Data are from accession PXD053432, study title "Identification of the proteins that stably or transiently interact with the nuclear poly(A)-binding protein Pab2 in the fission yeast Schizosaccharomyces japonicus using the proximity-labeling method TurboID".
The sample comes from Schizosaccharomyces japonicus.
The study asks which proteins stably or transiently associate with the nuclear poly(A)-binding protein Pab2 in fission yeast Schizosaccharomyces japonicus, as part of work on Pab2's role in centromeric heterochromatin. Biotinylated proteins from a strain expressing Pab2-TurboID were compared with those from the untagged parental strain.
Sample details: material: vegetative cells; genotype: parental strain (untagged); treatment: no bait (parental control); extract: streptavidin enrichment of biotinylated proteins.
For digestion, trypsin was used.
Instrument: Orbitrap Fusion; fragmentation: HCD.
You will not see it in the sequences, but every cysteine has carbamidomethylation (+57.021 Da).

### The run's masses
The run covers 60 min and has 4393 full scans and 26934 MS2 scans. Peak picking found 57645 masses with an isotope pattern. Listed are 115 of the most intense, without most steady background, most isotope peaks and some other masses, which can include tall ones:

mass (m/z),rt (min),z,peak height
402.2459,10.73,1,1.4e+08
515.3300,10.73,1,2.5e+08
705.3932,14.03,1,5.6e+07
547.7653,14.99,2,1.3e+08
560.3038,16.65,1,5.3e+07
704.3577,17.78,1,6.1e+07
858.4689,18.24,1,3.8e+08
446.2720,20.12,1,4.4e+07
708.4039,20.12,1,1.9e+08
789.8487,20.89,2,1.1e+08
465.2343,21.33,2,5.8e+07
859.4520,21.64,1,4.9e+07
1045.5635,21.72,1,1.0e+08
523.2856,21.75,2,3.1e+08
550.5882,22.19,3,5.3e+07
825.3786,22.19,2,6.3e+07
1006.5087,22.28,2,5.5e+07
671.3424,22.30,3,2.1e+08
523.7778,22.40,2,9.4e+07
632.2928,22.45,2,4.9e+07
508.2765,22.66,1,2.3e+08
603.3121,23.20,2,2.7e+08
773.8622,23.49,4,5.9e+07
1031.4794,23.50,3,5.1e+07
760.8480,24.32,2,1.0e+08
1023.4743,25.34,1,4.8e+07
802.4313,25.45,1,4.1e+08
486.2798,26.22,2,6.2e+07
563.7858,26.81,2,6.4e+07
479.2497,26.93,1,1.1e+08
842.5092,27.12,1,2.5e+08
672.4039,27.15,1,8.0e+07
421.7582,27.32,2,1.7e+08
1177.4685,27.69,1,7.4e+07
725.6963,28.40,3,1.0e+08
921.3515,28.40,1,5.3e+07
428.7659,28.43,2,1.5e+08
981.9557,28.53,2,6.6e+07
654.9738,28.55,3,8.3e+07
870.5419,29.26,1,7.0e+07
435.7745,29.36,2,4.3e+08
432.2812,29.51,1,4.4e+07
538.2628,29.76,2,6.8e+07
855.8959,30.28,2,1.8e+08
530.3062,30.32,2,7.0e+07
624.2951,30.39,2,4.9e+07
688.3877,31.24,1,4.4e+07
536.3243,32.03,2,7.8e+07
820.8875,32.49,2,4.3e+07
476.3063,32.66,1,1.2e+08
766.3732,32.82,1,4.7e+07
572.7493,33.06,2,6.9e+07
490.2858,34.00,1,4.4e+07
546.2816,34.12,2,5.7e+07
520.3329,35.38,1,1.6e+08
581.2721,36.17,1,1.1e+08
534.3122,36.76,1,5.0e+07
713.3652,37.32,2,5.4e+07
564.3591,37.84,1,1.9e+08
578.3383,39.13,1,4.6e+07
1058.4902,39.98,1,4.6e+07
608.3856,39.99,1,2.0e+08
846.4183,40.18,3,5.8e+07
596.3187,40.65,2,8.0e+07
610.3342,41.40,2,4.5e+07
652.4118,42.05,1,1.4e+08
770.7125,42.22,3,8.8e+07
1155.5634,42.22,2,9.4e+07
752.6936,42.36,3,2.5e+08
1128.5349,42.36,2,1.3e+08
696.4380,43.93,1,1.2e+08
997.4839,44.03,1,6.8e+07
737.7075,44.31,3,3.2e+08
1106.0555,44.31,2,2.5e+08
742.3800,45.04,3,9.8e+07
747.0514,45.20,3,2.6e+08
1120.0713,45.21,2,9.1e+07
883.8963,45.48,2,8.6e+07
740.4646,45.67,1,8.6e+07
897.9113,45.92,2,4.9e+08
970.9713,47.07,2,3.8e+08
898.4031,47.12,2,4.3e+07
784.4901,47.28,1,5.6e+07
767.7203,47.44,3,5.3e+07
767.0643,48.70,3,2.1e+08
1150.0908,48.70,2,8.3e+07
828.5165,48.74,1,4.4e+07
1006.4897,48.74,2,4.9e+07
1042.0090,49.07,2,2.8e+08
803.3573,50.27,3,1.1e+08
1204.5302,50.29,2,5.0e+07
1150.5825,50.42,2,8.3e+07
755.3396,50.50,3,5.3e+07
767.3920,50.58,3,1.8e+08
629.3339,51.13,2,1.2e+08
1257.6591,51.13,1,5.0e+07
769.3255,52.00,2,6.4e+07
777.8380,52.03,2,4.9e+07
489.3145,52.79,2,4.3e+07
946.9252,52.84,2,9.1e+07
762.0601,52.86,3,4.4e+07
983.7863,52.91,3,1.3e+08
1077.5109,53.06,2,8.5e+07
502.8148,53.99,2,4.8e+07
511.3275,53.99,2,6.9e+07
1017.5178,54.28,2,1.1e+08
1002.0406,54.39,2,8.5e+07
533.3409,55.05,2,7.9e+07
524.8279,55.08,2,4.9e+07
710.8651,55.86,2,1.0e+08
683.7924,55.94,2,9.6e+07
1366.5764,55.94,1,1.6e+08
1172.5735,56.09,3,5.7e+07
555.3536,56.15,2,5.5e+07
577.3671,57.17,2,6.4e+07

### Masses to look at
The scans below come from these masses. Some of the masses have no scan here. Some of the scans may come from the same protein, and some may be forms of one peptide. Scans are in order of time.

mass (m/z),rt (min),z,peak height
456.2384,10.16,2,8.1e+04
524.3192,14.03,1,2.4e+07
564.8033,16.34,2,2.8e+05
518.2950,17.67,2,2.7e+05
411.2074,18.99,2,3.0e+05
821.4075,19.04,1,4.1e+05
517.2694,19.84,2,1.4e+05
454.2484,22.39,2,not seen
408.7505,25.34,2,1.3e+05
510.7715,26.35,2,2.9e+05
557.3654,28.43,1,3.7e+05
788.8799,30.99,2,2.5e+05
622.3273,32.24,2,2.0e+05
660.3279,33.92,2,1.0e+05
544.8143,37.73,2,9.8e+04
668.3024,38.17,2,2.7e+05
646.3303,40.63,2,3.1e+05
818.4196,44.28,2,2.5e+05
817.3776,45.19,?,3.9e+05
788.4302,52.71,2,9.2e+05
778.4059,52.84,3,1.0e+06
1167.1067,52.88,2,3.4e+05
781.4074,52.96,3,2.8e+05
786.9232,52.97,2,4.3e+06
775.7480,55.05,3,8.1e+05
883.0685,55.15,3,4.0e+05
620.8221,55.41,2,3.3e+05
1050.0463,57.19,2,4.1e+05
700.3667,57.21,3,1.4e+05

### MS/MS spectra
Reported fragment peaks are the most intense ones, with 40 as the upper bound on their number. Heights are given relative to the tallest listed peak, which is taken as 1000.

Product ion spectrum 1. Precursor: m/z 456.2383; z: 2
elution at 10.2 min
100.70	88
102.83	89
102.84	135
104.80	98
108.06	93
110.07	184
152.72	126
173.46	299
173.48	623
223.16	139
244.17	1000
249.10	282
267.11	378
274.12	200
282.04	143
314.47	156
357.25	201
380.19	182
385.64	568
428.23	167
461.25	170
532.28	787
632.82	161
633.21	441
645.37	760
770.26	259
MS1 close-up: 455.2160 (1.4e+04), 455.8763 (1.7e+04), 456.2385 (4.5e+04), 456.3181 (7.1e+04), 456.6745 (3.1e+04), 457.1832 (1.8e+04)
Call: EHLAATGGR, highly likely
Protein: glutamine--tRNA ligase (qrs1, B6K6Y2)
Peak assignments: 110.07: imm H; 249.10: b2-18; 267.11: b2; 380.19: b3; 461.25: y5; 532.28: y6; 645.37: y7

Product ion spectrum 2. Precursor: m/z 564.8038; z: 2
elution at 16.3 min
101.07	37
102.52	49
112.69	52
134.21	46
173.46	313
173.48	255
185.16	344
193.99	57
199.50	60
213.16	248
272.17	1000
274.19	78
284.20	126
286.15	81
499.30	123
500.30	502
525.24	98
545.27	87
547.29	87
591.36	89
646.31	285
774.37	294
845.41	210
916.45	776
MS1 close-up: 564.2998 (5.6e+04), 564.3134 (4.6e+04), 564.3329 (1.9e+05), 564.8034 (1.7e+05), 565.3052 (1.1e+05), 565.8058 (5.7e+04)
Call: LVAAQTGTDPR, almost certain
Protein: Ubiquitin-like modifier HUB1 (hub1, B6K580)
Peak assignments: 101.07: imm Q; 185.16: a2; 213.16: b2; 272.17: y2; 284.20: b3; 545.27: y5; 646.31: y6; 774.37: y7; 845.41: y8; 916.45: y9

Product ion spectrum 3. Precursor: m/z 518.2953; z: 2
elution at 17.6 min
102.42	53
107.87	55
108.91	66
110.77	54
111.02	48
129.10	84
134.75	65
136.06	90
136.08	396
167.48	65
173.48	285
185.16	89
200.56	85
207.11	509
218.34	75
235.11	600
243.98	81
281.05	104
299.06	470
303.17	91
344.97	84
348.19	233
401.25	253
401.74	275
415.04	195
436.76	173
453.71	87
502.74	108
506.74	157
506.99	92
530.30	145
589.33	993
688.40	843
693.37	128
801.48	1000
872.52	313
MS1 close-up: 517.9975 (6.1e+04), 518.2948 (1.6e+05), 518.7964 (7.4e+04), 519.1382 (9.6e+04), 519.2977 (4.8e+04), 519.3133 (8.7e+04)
Call: YALVAENKK, almost certain
Protein: Thioredoxin peroxidase (pmp20, B6K3I1)
Peak assignments: 129.10: y1-18; 136.08: imm Y; 207.11: a2; 235.11: b2; 348.19: b3; 401.25: y7^2+; 436.76: y8^2+; 589.33: y5; 688.40: y6; 801.48: y7; 872.52: y8

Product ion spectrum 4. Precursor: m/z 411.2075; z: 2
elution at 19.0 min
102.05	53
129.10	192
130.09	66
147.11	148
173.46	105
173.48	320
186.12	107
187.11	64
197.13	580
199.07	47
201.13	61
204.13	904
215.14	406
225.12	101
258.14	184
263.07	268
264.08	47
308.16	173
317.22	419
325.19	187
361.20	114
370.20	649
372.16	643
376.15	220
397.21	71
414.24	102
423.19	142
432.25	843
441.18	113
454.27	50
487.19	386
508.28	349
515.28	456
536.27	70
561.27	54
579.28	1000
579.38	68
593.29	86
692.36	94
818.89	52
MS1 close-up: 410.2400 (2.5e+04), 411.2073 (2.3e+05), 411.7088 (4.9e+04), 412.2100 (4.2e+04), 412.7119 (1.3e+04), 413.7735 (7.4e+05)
Call: ELM(+15.99)DLGK, almost certain
Protein: E2 ubiquitin-conjugating enzyme (ubc4, B6K767)
Peak assignments: 102.05: a1; 129.10: y1-18; 130.09: y1-17; 147.11: y1; 186.12: y2-18; 187.11: y2-17; 204.13: y2; 215.14: a2; 225.12: b2-18; 263.07: internal-M(+15.99)D; 317.22: y3; 372.16: b3-18; 376.15: internal-LM(+15.99)D; 414.24: y4-18; 432.25: y4; 487.19: b4-18; 515.28: y5-64; 561.27: y5-18; 579.28: y5; 692.36: y6

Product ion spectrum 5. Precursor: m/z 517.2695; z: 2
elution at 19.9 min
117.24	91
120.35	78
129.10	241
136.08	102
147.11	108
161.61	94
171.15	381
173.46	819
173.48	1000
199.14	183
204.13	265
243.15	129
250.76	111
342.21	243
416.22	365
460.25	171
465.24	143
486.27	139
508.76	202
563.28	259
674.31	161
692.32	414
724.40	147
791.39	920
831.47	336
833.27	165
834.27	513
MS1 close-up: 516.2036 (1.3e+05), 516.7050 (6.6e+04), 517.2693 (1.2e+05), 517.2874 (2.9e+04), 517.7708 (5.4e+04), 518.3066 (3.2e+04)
Call: NKVEFPDGK, almost certain
Protein: Thioredoxin peroxidase (pmp20, B6K3I1)
Peak assignments: 129.10: y1-18; 147.11: y1; 204.13: y2; 243.15: b2; 342.21: b3; 460.25: y8^2+; 508.76: p-17^2+; 563.28: y5; 674.31: y6-18; 692.32: y6; 791.39: y7

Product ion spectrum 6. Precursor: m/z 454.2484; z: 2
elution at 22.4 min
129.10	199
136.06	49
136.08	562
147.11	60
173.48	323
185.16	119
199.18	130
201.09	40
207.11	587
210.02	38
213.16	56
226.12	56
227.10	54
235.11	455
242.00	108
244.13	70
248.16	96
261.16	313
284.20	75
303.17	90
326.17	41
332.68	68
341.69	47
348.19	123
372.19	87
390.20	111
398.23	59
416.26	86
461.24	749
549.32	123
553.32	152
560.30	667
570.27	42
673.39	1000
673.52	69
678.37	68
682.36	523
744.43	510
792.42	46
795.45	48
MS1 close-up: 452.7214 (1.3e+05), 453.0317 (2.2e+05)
Relative to scan 3, this peptide measures about 128.09 Da lighter. Recurring here: scan 3's b2 and b3. Moved by the same mass: that scan's y5 to 461.24 (y4 here), y6 to 560.30 (y5 here), y7 to 673.39 (y6 here), y8 to 744.43 (y7 here).
Call: YALVAENK, almost certain
Protein: Thioredoxin peroxidase (pmp20, B6K3I1)
Peak assignments: 129.10: y1-18; 136.08: imm Y; 147.11: y1; 185.16: internal-LV-28; 201.09: internal-AE; 207.11: a2; 213.16: internal-LV; 235.11: b2; 244.13: y2-17; 261.16: y2; 284.20: internal-ALV; 348.19: b3; 372.19: y3-18; 390.20: y3; 461.24: y4; 560.30: y5; 673.39: y6; 744.43: y7

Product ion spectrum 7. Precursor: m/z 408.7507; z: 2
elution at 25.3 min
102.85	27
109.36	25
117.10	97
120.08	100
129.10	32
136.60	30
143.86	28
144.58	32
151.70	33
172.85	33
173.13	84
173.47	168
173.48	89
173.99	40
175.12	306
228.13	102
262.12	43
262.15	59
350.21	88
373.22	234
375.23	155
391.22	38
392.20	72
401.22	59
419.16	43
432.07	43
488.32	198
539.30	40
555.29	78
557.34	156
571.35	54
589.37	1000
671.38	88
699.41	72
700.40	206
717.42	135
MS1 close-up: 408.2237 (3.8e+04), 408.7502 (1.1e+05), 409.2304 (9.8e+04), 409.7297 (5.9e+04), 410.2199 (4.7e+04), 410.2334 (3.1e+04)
Call: VQTLLSR, almost certain
Protein: Acetolactate synthase (ilv1, B6K5L0)
Peak assignments: 175.12: y1; 228.13: b2; 262.15: y2; 350.21: y6-18^2+; 375.23: y3; 488.32: y4; 571.35: y5-18; 589.37: y5; 699.41: y6-18; 700.40: y6-17; 717.42: y6

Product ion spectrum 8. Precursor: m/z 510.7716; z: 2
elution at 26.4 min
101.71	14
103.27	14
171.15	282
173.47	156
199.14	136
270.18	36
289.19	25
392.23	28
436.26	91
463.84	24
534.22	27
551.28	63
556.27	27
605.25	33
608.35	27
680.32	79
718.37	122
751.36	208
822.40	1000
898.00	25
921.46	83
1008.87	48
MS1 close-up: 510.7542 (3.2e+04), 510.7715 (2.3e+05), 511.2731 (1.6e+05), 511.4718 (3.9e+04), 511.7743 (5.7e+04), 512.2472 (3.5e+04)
Call: VVAAEDFAAK, almost certain
Protein: Thioredoxin peroxidase (pmp20, B6K3I1)
Peak assignments: 171.15: a2; 199.14: b2; 270.18: b3; 289.19: y3; 436.26: y4; 551.28: y5; 680.32: y6; 751.36: y7; 822.40: y8; 921.46: y9

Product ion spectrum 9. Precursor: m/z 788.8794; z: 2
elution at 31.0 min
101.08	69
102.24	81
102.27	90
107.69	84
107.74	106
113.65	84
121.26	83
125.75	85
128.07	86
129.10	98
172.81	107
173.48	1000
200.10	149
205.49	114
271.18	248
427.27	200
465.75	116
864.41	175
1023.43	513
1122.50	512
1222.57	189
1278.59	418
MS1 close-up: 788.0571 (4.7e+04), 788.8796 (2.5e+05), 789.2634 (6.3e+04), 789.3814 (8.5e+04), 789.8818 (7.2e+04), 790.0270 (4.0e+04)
Call: AAGVGVVCTDEEIEK, highly likely
Protein: glutamine--tRNA ligase (qrs1, B6K6Y2)
Peak assignments: 129.10: y1-18; 200.10: b3; 1023.43: y8; 1122.50: y9; 1278.59: y11

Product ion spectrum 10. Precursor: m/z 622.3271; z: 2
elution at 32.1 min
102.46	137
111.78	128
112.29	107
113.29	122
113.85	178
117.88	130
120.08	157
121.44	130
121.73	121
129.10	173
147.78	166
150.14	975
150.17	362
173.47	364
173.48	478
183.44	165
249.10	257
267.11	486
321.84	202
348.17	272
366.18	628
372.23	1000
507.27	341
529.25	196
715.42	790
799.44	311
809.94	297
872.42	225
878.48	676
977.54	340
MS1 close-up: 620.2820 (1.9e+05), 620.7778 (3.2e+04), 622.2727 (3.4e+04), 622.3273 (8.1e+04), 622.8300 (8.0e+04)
Call: EHVYPFVPAGK, highly likely
Protein: Acetolactate synthase (ilv1, B6K5L0)
Peak assignments: 120.08: imm F; 129.10: y1-18; 249.10: b2-18; 267.11: b2; 348.17: b3-18; 366.18: b3; 372.23: y4; 529.25: b4; 715.42: y7; 872.42: b7; 878.48: y8; 977.54: y9

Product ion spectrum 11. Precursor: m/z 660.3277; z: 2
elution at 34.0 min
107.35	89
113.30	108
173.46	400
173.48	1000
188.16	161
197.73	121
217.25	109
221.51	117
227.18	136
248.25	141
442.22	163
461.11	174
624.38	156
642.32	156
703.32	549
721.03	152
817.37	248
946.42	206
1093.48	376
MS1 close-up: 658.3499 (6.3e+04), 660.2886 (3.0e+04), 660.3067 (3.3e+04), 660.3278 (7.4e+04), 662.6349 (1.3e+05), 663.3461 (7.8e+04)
Call: ILFENPDENTK, highly likely
Protein: 26S proteasome regulatory subunit 4 homolog (rpt2, B6JWD7)
Peak assignments: 227.18: b2; 703.32: y6; 817.37: y7; 946.42: y8; 1093.48: y9

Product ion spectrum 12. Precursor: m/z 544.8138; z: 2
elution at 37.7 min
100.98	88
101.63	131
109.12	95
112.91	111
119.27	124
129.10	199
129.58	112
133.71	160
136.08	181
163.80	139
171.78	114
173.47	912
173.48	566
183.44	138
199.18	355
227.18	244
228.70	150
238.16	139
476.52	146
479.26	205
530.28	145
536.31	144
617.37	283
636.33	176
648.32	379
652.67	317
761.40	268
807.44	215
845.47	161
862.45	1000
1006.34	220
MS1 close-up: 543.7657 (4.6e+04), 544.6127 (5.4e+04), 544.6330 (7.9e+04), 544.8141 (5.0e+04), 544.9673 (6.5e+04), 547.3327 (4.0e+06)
Call: LLTLTVADDK, highly likely
Protein: Ribosome biogenesis protein Brx1 (brx1, B6K2P2)
Peak assignments: 129.10: y1-18; 199.18: a2; 227.18: b2; 479.26: y9-18^2+; 536.31: p-17^2+; 648.32: y6; 761.40: y7; 862.45: y8

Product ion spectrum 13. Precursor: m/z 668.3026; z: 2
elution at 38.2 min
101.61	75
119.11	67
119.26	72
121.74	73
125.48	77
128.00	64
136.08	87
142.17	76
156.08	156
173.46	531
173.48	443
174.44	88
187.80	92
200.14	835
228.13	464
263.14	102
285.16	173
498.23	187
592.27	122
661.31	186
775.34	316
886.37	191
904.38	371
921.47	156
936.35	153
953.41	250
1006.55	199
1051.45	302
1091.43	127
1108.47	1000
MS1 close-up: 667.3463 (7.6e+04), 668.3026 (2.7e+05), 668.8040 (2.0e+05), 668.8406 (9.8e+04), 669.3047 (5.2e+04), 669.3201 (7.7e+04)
Call: NLGFENYENVH, almost certain
Protein: Thioredoxin peroxidase (pmp20, B6K3I1)
Peak assignments: 136.08: imm Y; 156.08: y1; 200.14: a2; 228.13: b2; 285.16: b3; 498.23: y4; 661.31: y5; 775.34: y6; 886.37: y7-18; 904.38: y7; 1051.45: y8; 1091.43: y9-17; 1108.47: y9

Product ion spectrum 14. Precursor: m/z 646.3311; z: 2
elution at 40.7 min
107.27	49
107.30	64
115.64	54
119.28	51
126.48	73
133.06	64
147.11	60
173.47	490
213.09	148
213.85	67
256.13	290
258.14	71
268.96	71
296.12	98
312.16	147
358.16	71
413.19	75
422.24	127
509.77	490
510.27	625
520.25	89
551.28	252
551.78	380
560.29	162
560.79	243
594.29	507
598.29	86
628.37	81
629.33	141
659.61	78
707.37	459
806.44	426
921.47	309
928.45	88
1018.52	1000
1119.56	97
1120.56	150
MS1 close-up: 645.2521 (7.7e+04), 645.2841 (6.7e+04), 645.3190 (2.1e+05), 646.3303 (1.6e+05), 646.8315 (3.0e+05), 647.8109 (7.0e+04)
Call: ATTPDVLGDFQK, almost certain
Protein: Acetolactate synthase (ilv1, B6K5L0)
Peak assignments: 147.11: y1; 213.09: internal-PD; 256.13: b3-18; 258.14: y2-17; 312.16: internal-PDV; 422.24: y3; 509.77: y9^2+; 510.27: y9^2+ isotope; 551.28: y10-18^2+; 560.29: y10^2+; 594.29: y5; 707.37: y6; 806.44: y7; 921.47: y8; 1018.52: y9; 1119.56: y10

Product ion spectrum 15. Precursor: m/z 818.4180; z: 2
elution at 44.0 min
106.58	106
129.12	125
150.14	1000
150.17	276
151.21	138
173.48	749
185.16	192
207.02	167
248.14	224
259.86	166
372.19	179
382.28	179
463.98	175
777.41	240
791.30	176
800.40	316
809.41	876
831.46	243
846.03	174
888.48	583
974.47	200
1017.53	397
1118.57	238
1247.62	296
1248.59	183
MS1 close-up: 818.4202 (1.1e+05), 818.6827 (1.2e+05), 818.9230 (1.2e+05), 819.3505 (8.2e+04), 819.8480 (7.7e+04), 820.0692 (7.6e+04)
Call: QFLETEGPVLM(+15.99)EVK, highly likely
Protein: Acetolactate synthase (ilv1, B6K5L0)
Peak assignments: 248.14: a2; 372.19: b3-17; 809.41: p-18^2+; 831.46: y7; 888.48: y8; 1017.53: y9; 1118.57: y10; 1247.62: y11

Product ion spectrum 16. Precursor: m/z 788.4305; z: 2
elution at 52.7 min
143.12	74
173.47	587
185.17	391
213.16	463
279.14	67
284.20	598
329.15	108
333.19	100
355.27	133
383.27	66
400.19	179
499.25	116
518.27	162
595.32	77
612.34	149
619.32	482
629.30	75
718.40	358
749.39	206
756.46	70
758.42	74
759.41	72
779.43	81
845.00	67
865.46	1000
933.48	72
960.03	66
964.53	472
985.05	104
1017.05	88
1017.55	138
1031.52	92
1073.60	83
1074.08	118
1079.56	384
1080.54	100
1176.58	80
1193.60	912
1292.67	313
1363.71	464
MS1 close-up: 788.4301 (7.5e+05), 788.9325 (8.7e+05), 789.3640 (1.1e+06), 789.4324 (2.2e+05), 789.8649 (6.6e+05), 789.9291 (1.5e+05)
Call: IVAVNDVFVTNAWK, almost certain
Protein: Thioredoxin peroxidase (pmp20, B6K3I1)
Peak assignments: 185.17: a2; 213.16: b2; 284.20: b3; 329.15: internal-VND; 333.19: y2; 355.27: a4; 383.27: b4; 400.19: internal-AVND; 518.27: y4; 595.32: b6-17; 612.34: b6; 619.32: y5; 718.40: y6; 779.43: p-18^2+; 865.46: y7; 964.53: y8; 1079.56: y9; 1176.58: y10-17; 1193.60: y10; 1292.67: y11; 1363.71: y12

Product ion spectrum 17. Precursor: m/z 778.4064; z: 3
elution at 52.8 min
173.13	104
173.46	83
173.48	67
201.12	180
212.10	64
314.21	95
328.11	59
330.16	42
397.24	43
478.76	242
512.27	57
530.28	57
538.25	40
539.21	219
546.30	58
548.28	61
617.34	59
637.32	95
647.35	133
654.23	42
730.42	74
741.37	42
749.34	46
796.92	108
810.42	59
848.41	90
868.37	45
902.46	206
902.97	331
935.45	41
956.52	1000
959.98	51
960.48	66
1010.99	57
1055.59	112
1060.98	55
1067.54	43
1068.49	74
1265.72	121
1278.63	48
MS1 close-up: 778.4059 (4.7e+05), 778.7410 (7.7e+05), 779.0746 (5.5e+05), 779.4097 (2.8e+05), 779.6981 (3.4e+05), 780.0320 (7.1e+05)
Call: SLLTDPNPDDPLVPEIAHVYK, almost certain
Protein: E2 ubiquitin-conjugating enzyme (ubc4, B6K767)
Peak assignments: 173.13: a2; 201.12: b2; 212.10: internal-PN; 314.21: b3; 328.11: internal-PDD; 330.16: internal-LTD; 397.24: b4-18; 478.76: y8^2+; 512.27: b5-18; 530.28: b5; 538.25: internal-PDDPL; 539.21: internal-PNPDD; 546.30: y4; 548.28: internal-PEIAH; 617.34: y5; 637.32: internal-PDDPLV; 647.35: internal-PEIAHV; 730.42: y6; 741.37: b7; 796.92: y14^2+; 902.46: y16^2+; 902.97: y16^2+ isotope; 956.52: y8; 959.98: y17^2+; 960.48: y17^2+ isotope; 1055.59: y9; 1068.49: b10; 1265.72: y11; 1278.63: b12

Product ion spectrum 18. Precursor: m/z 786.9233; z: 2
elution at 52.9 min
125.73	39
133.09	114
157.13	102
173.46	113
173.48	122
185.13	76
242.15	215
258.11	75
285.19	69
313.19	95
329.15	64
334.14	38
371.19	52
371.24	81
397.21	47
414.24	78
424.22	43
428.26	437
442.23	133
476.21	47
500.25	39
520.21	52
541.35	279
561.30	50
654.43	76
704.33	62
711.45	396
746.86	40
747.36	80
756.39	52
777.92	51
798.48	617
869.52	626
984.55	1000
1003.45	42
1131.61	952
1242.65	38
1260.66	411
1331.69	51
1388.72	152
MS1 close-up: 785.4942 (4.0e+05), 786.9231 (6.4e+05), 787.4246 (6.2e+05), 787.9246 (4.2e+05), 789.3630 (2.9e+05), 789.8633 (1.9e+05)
Call: ALGAEFDASGLLGPVR, almost certain
Protein: Thioredoxin peroxidase (pmp20, B6K3I1)
Peak assignments: 157.13: a2; 185.13: b2; 242.15: b3; 258.11: internal-GAE; 285.19: a4; 313.19: b4; 371.19: internal-LGAE; 371.24: y3; 414.24: a5; 424.22: b5-18; 428.26: y4; 442.23: b5; 541.35: y5; 654.43: y6; 704.33: b7; 711.45: y7; 777.92: p-18^2+; 798.48: y8; 869.52: y9; 984.55: y10; 1131.61: y11; 1242.65: y12-18; 1260.66: y12; 1331.69: y13; 1388.72: y14

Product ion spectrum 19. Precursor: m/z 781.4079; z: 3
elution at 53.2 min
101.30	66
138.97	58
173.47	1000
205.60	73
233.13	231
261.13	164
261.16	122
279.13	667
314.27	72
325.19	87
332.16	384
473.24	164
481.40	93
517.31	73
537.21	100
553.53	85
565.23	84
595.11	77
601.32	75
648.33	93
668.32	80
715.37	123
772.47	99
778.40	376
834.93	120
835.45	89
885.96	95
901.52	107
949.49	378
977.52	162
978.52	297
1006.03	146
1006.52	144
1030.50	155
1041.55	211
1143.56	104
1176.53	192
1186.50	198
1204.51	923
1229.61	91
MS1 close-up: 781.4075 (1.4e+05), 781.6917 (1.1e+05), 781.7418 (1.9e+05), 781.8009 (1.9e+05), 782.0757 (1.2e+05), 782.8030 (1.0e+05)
Call: M(+15.99)IALGATLPSVELWENKPN(+0.98)NK, highly likely
Protein: Thioredoxin peroxidase (pmp20, B6K3I1)
Peak assignments: 233.13: a2; 261.13: b2; 261.16: y2; 332.16: b3; 473.24: y4; 601.32: y5; 715.37: y6; 778.40: y13^2+; 834.93: y14^2+; 949.49: y17^2+; 1006.03: y18^2+; 1030.50: y8; 1041.55: b19^2+; 1143.56: y9

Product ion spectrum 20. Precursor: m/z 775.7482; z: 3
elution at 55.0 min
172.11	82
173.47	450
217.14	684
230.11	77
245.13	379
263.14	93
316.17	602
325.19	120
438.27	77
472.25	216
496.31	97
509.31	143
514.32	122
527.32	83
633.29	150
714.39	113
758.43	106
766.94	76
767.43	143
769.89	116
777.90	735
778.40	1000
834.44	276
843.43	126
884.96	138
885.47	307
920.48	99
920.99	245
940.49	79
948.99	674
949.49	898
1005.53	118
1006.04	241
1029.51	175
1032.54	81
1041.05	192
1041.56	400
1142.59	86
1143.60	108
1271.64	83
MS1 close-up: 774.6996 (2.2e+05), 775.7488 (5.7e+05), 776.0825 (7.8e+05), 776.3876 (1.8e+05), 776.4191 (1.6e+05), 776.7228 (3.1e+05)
Call: MIALGATLPSVELWENKPNNK, almost certain
Protein: Thioredoxin peroxidase (pmp20, B6K3I1)
Peak assignments: 217.14: a2; 230.11: internal-GAT; 245.13: b2; 316.17: b3; 472.25: y4; 714.39: y6; 777.90: y13^2+; 778.40: y13^2+ isotope; 834.44: y14^2+; 843.43: y7; 884.96: y15^2+; 920.48: y16^2+; 940.49: y17-17^2+; 948.99: y17^2+; 949.49: y17^2+ isotope; 1029.51: y8; 1032.54: y19-17^2+; 1041.05: y19^2+; 1041.56: y19^2+ isotope; 1142.59: y9; 1143.60: y9 isotope; 1271.64: y10

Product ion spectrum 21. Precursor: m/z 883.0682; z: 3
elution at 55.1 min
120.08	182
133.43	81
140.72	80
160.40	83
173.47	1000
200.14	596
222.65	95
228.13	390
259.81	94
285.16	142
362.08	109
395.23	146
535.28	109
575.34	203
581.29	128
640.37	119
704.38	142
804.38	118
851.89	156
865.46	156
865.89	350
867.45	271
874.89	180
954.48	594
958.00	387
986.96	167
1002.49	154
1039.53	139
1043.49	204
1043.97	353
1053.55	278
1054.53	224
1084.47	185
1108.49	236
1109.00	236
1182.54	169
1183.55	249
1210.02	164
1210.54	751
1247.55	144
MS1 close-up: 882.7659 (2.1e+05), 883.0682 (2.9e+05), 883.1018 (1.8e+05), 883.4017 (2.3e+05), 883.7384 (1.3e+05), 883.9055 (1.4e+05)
Call: NLGFENYENVHFVSDWNGEFTK isolated at M+1, less likely; NLGFENYENVHFVSDWN(+0.98)GEFTK, less likely; NLGFENYEN(+0.98)VHFVSDWNGEFTK, less likely; NLGFEN(+0.98)YENVHFVSDWNGEFTK, less likely
The 1 Da shift has two readings: isotope or deamidation.
Protein: Thioredoxin peroxidase (pmp20, B6K3I1), if the peptide is right
Peak assignments under the best match: 120.08: imm F; 200.14: a2; 228.13: b2; 285.16: b3; 395.23: y3; 581.29: y5; 874.89: b15-17^2+; 1043.49: y17^2+; 1182.54: y10; 1210.02: y20^2+

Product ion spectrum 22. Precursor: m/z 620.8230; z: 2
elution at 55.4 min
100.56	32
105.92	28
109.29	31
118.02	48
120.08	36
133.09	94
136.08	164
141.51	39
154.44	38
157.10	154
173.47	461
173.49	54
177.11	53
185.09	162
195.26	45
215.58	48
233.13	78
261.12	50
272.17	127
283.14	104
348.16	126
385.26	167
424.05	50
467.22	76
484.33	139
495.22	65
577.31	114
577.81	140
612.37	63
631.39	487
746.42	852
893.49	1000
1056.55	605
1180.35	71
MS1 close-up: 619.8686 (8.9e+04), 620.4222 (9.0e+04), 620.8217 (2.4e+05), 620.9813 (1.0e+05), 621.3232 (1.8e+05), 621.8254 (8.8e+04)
Call: SPYFDFVLPR, almost certain
Protein: Acetolactate synthase (ilv1, B6K5L0)
Peak assignments: 120.08: imm F; 136.08: imm Y; 157.10: a2; 185.09: b2; 272.17: y2; 348.16: b3; 385.26: y3; 484.33: y4; 495.22: b4; 577.31: y9^2+; 577.81: y9^2+ isotope; 631.39: y5; 746.42: y6; 893.49: y7; 1056.55: y8

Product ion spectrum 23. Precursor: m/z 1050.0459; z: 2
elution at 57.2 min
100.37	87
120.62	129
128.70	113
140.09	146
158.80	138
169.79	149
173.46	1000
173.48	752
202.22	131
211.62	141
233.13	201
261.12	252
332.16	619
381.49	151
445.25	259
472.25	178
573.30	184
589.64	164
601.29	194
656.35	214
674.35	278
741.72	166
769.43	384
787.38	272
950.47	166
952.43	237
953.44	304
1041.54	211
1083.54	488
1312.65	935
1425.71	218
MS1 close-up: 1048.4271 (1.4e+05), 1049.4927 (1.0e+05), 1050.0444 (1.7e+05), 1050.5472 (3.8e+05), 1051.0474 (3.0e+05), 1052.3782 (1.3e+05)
Compared with scan 19, the neutral mass is about 243.12 Da lighter. Recurring here: scan 19's b2 and b3. Moved by the same mass: that scan's y6 to 472.25 (y4 here), y8 to 787.38 (y6 here).
Call: M(+15.99)IALGATLPSVELWENKPN, almost certain
Protein: Thioredoxin peroxidase (pmp20, B6K3I1)
Peak assignments: 233.13: a2; 261.12: b2; 332.16: b3; 445.25: b4; 472.25: y4; 573.30: b6; 601.29: y5; 656.35: b7-18; 674.35: b7; 769.43: b8-18; 787.38: y6; 1041.54: p-17^2+; 1312.65: y11; 1425.71: y12

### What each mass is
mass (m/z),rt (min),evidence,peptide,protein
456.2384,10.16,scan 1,EHLAATGGR,qrs1
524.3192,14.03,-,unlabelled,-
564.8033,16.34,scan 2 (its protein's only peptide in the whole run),LVAAQTGTDPR,hub1 (rests on one peptide)
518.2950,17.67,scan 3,YALVAENKK,pmp20
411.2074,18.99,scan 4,ELM(+15.99)DLGK,ubc4
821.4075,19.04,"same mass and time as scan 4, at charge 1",ELM(+15.99)DLGK,ubc4
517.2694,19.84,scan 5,NKVEFPDGK,pmp20
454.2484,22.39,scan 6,YALVAENK,pmp20
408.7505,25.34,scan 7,VQTLLSR,ilv1
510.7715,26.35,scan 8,VVAAEDFAAK,pmp20
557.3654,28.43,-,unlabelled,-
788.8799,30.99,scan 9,AAGVGVVCTDEEIEK,qrs1
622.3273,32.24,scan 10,EHVYPFVPAGK,ilv1
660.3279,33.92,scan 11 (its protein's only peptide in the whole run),ILFENPDENTK,rpt2 (rests on one peptide)
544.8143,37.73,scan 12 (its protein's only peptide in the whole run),LLTLTVADDK,brx1 (rests on one peptide)
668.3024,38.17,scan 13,NLGFENYENVH,pmp20
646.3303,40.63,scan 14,ATTPDVLGDFQK,ilv1
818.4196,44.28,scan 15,QFLETEGPVLM(+15.99)EVK,ilv1
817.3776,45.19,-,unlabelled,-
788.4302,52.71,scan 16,IVAVNDVFVTNAWK,pmp20
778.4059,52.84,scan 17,SLLTDPNPDDPLVPEIAHVYK,ubc4
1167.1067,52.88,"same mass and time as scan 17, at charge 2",SLLTDPNPDDPLVPEIAHVYK,ubc4
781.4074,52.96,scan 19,M(+15.99)IALGATLPSVELWENKPN(+0.98)NK,pmp20
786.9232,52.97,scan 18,ALGAEFDASGLLGPVR,pmp20
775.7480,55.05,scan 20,MIALGATLPSVELWENKPNNK,pmp20
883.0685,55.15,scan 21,NLGFENYENVHFVSDWNGEFTK isolated at M+1 (only a guess),"pmp20, if the peptide is right"
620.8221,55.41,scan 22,SPYFDFVLPR,ilv1
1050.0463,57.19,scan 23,M(+15.99)IALGATLPSVELWENKPN,pmp20
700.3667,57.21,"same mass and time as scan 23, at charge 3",M(+15.99)IALGATLPSVELWENKPN,pmp20

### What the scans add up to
- Scans 1 and 9: 2 peptides of glutamine--tRNA ligase (qrs1, B6K6Y2). These scans cover residues 115-129 and 242-250 of its 783 residues.
- Scans 3, 5, 6, 8, 13, 16, 18, 19, 20 and 23: 9 peptides of Thioredoxin peroxidase (pmp20, B6K3I1). These scans cover residues 1-28, 50-59, 66-79, 81-91, 103-118 and 122-130 of its 155 residues. Scan 21 may belong here too.
- Scans 4 and 17: 2 peptides of E2 ubiquitin-conjugating enzyme (ubc4, B6K767). These scans cover residues 9-15 and 108-128 of its 147 residues.
- Scans 7, 10, 14, 15 and 22: 5 peptides of Acetolactate synthase (ilv1, B6K5L0). These scans cover residues 63-74, 124-133, 289-295, 630-643 and 648-658 of its 670 residues.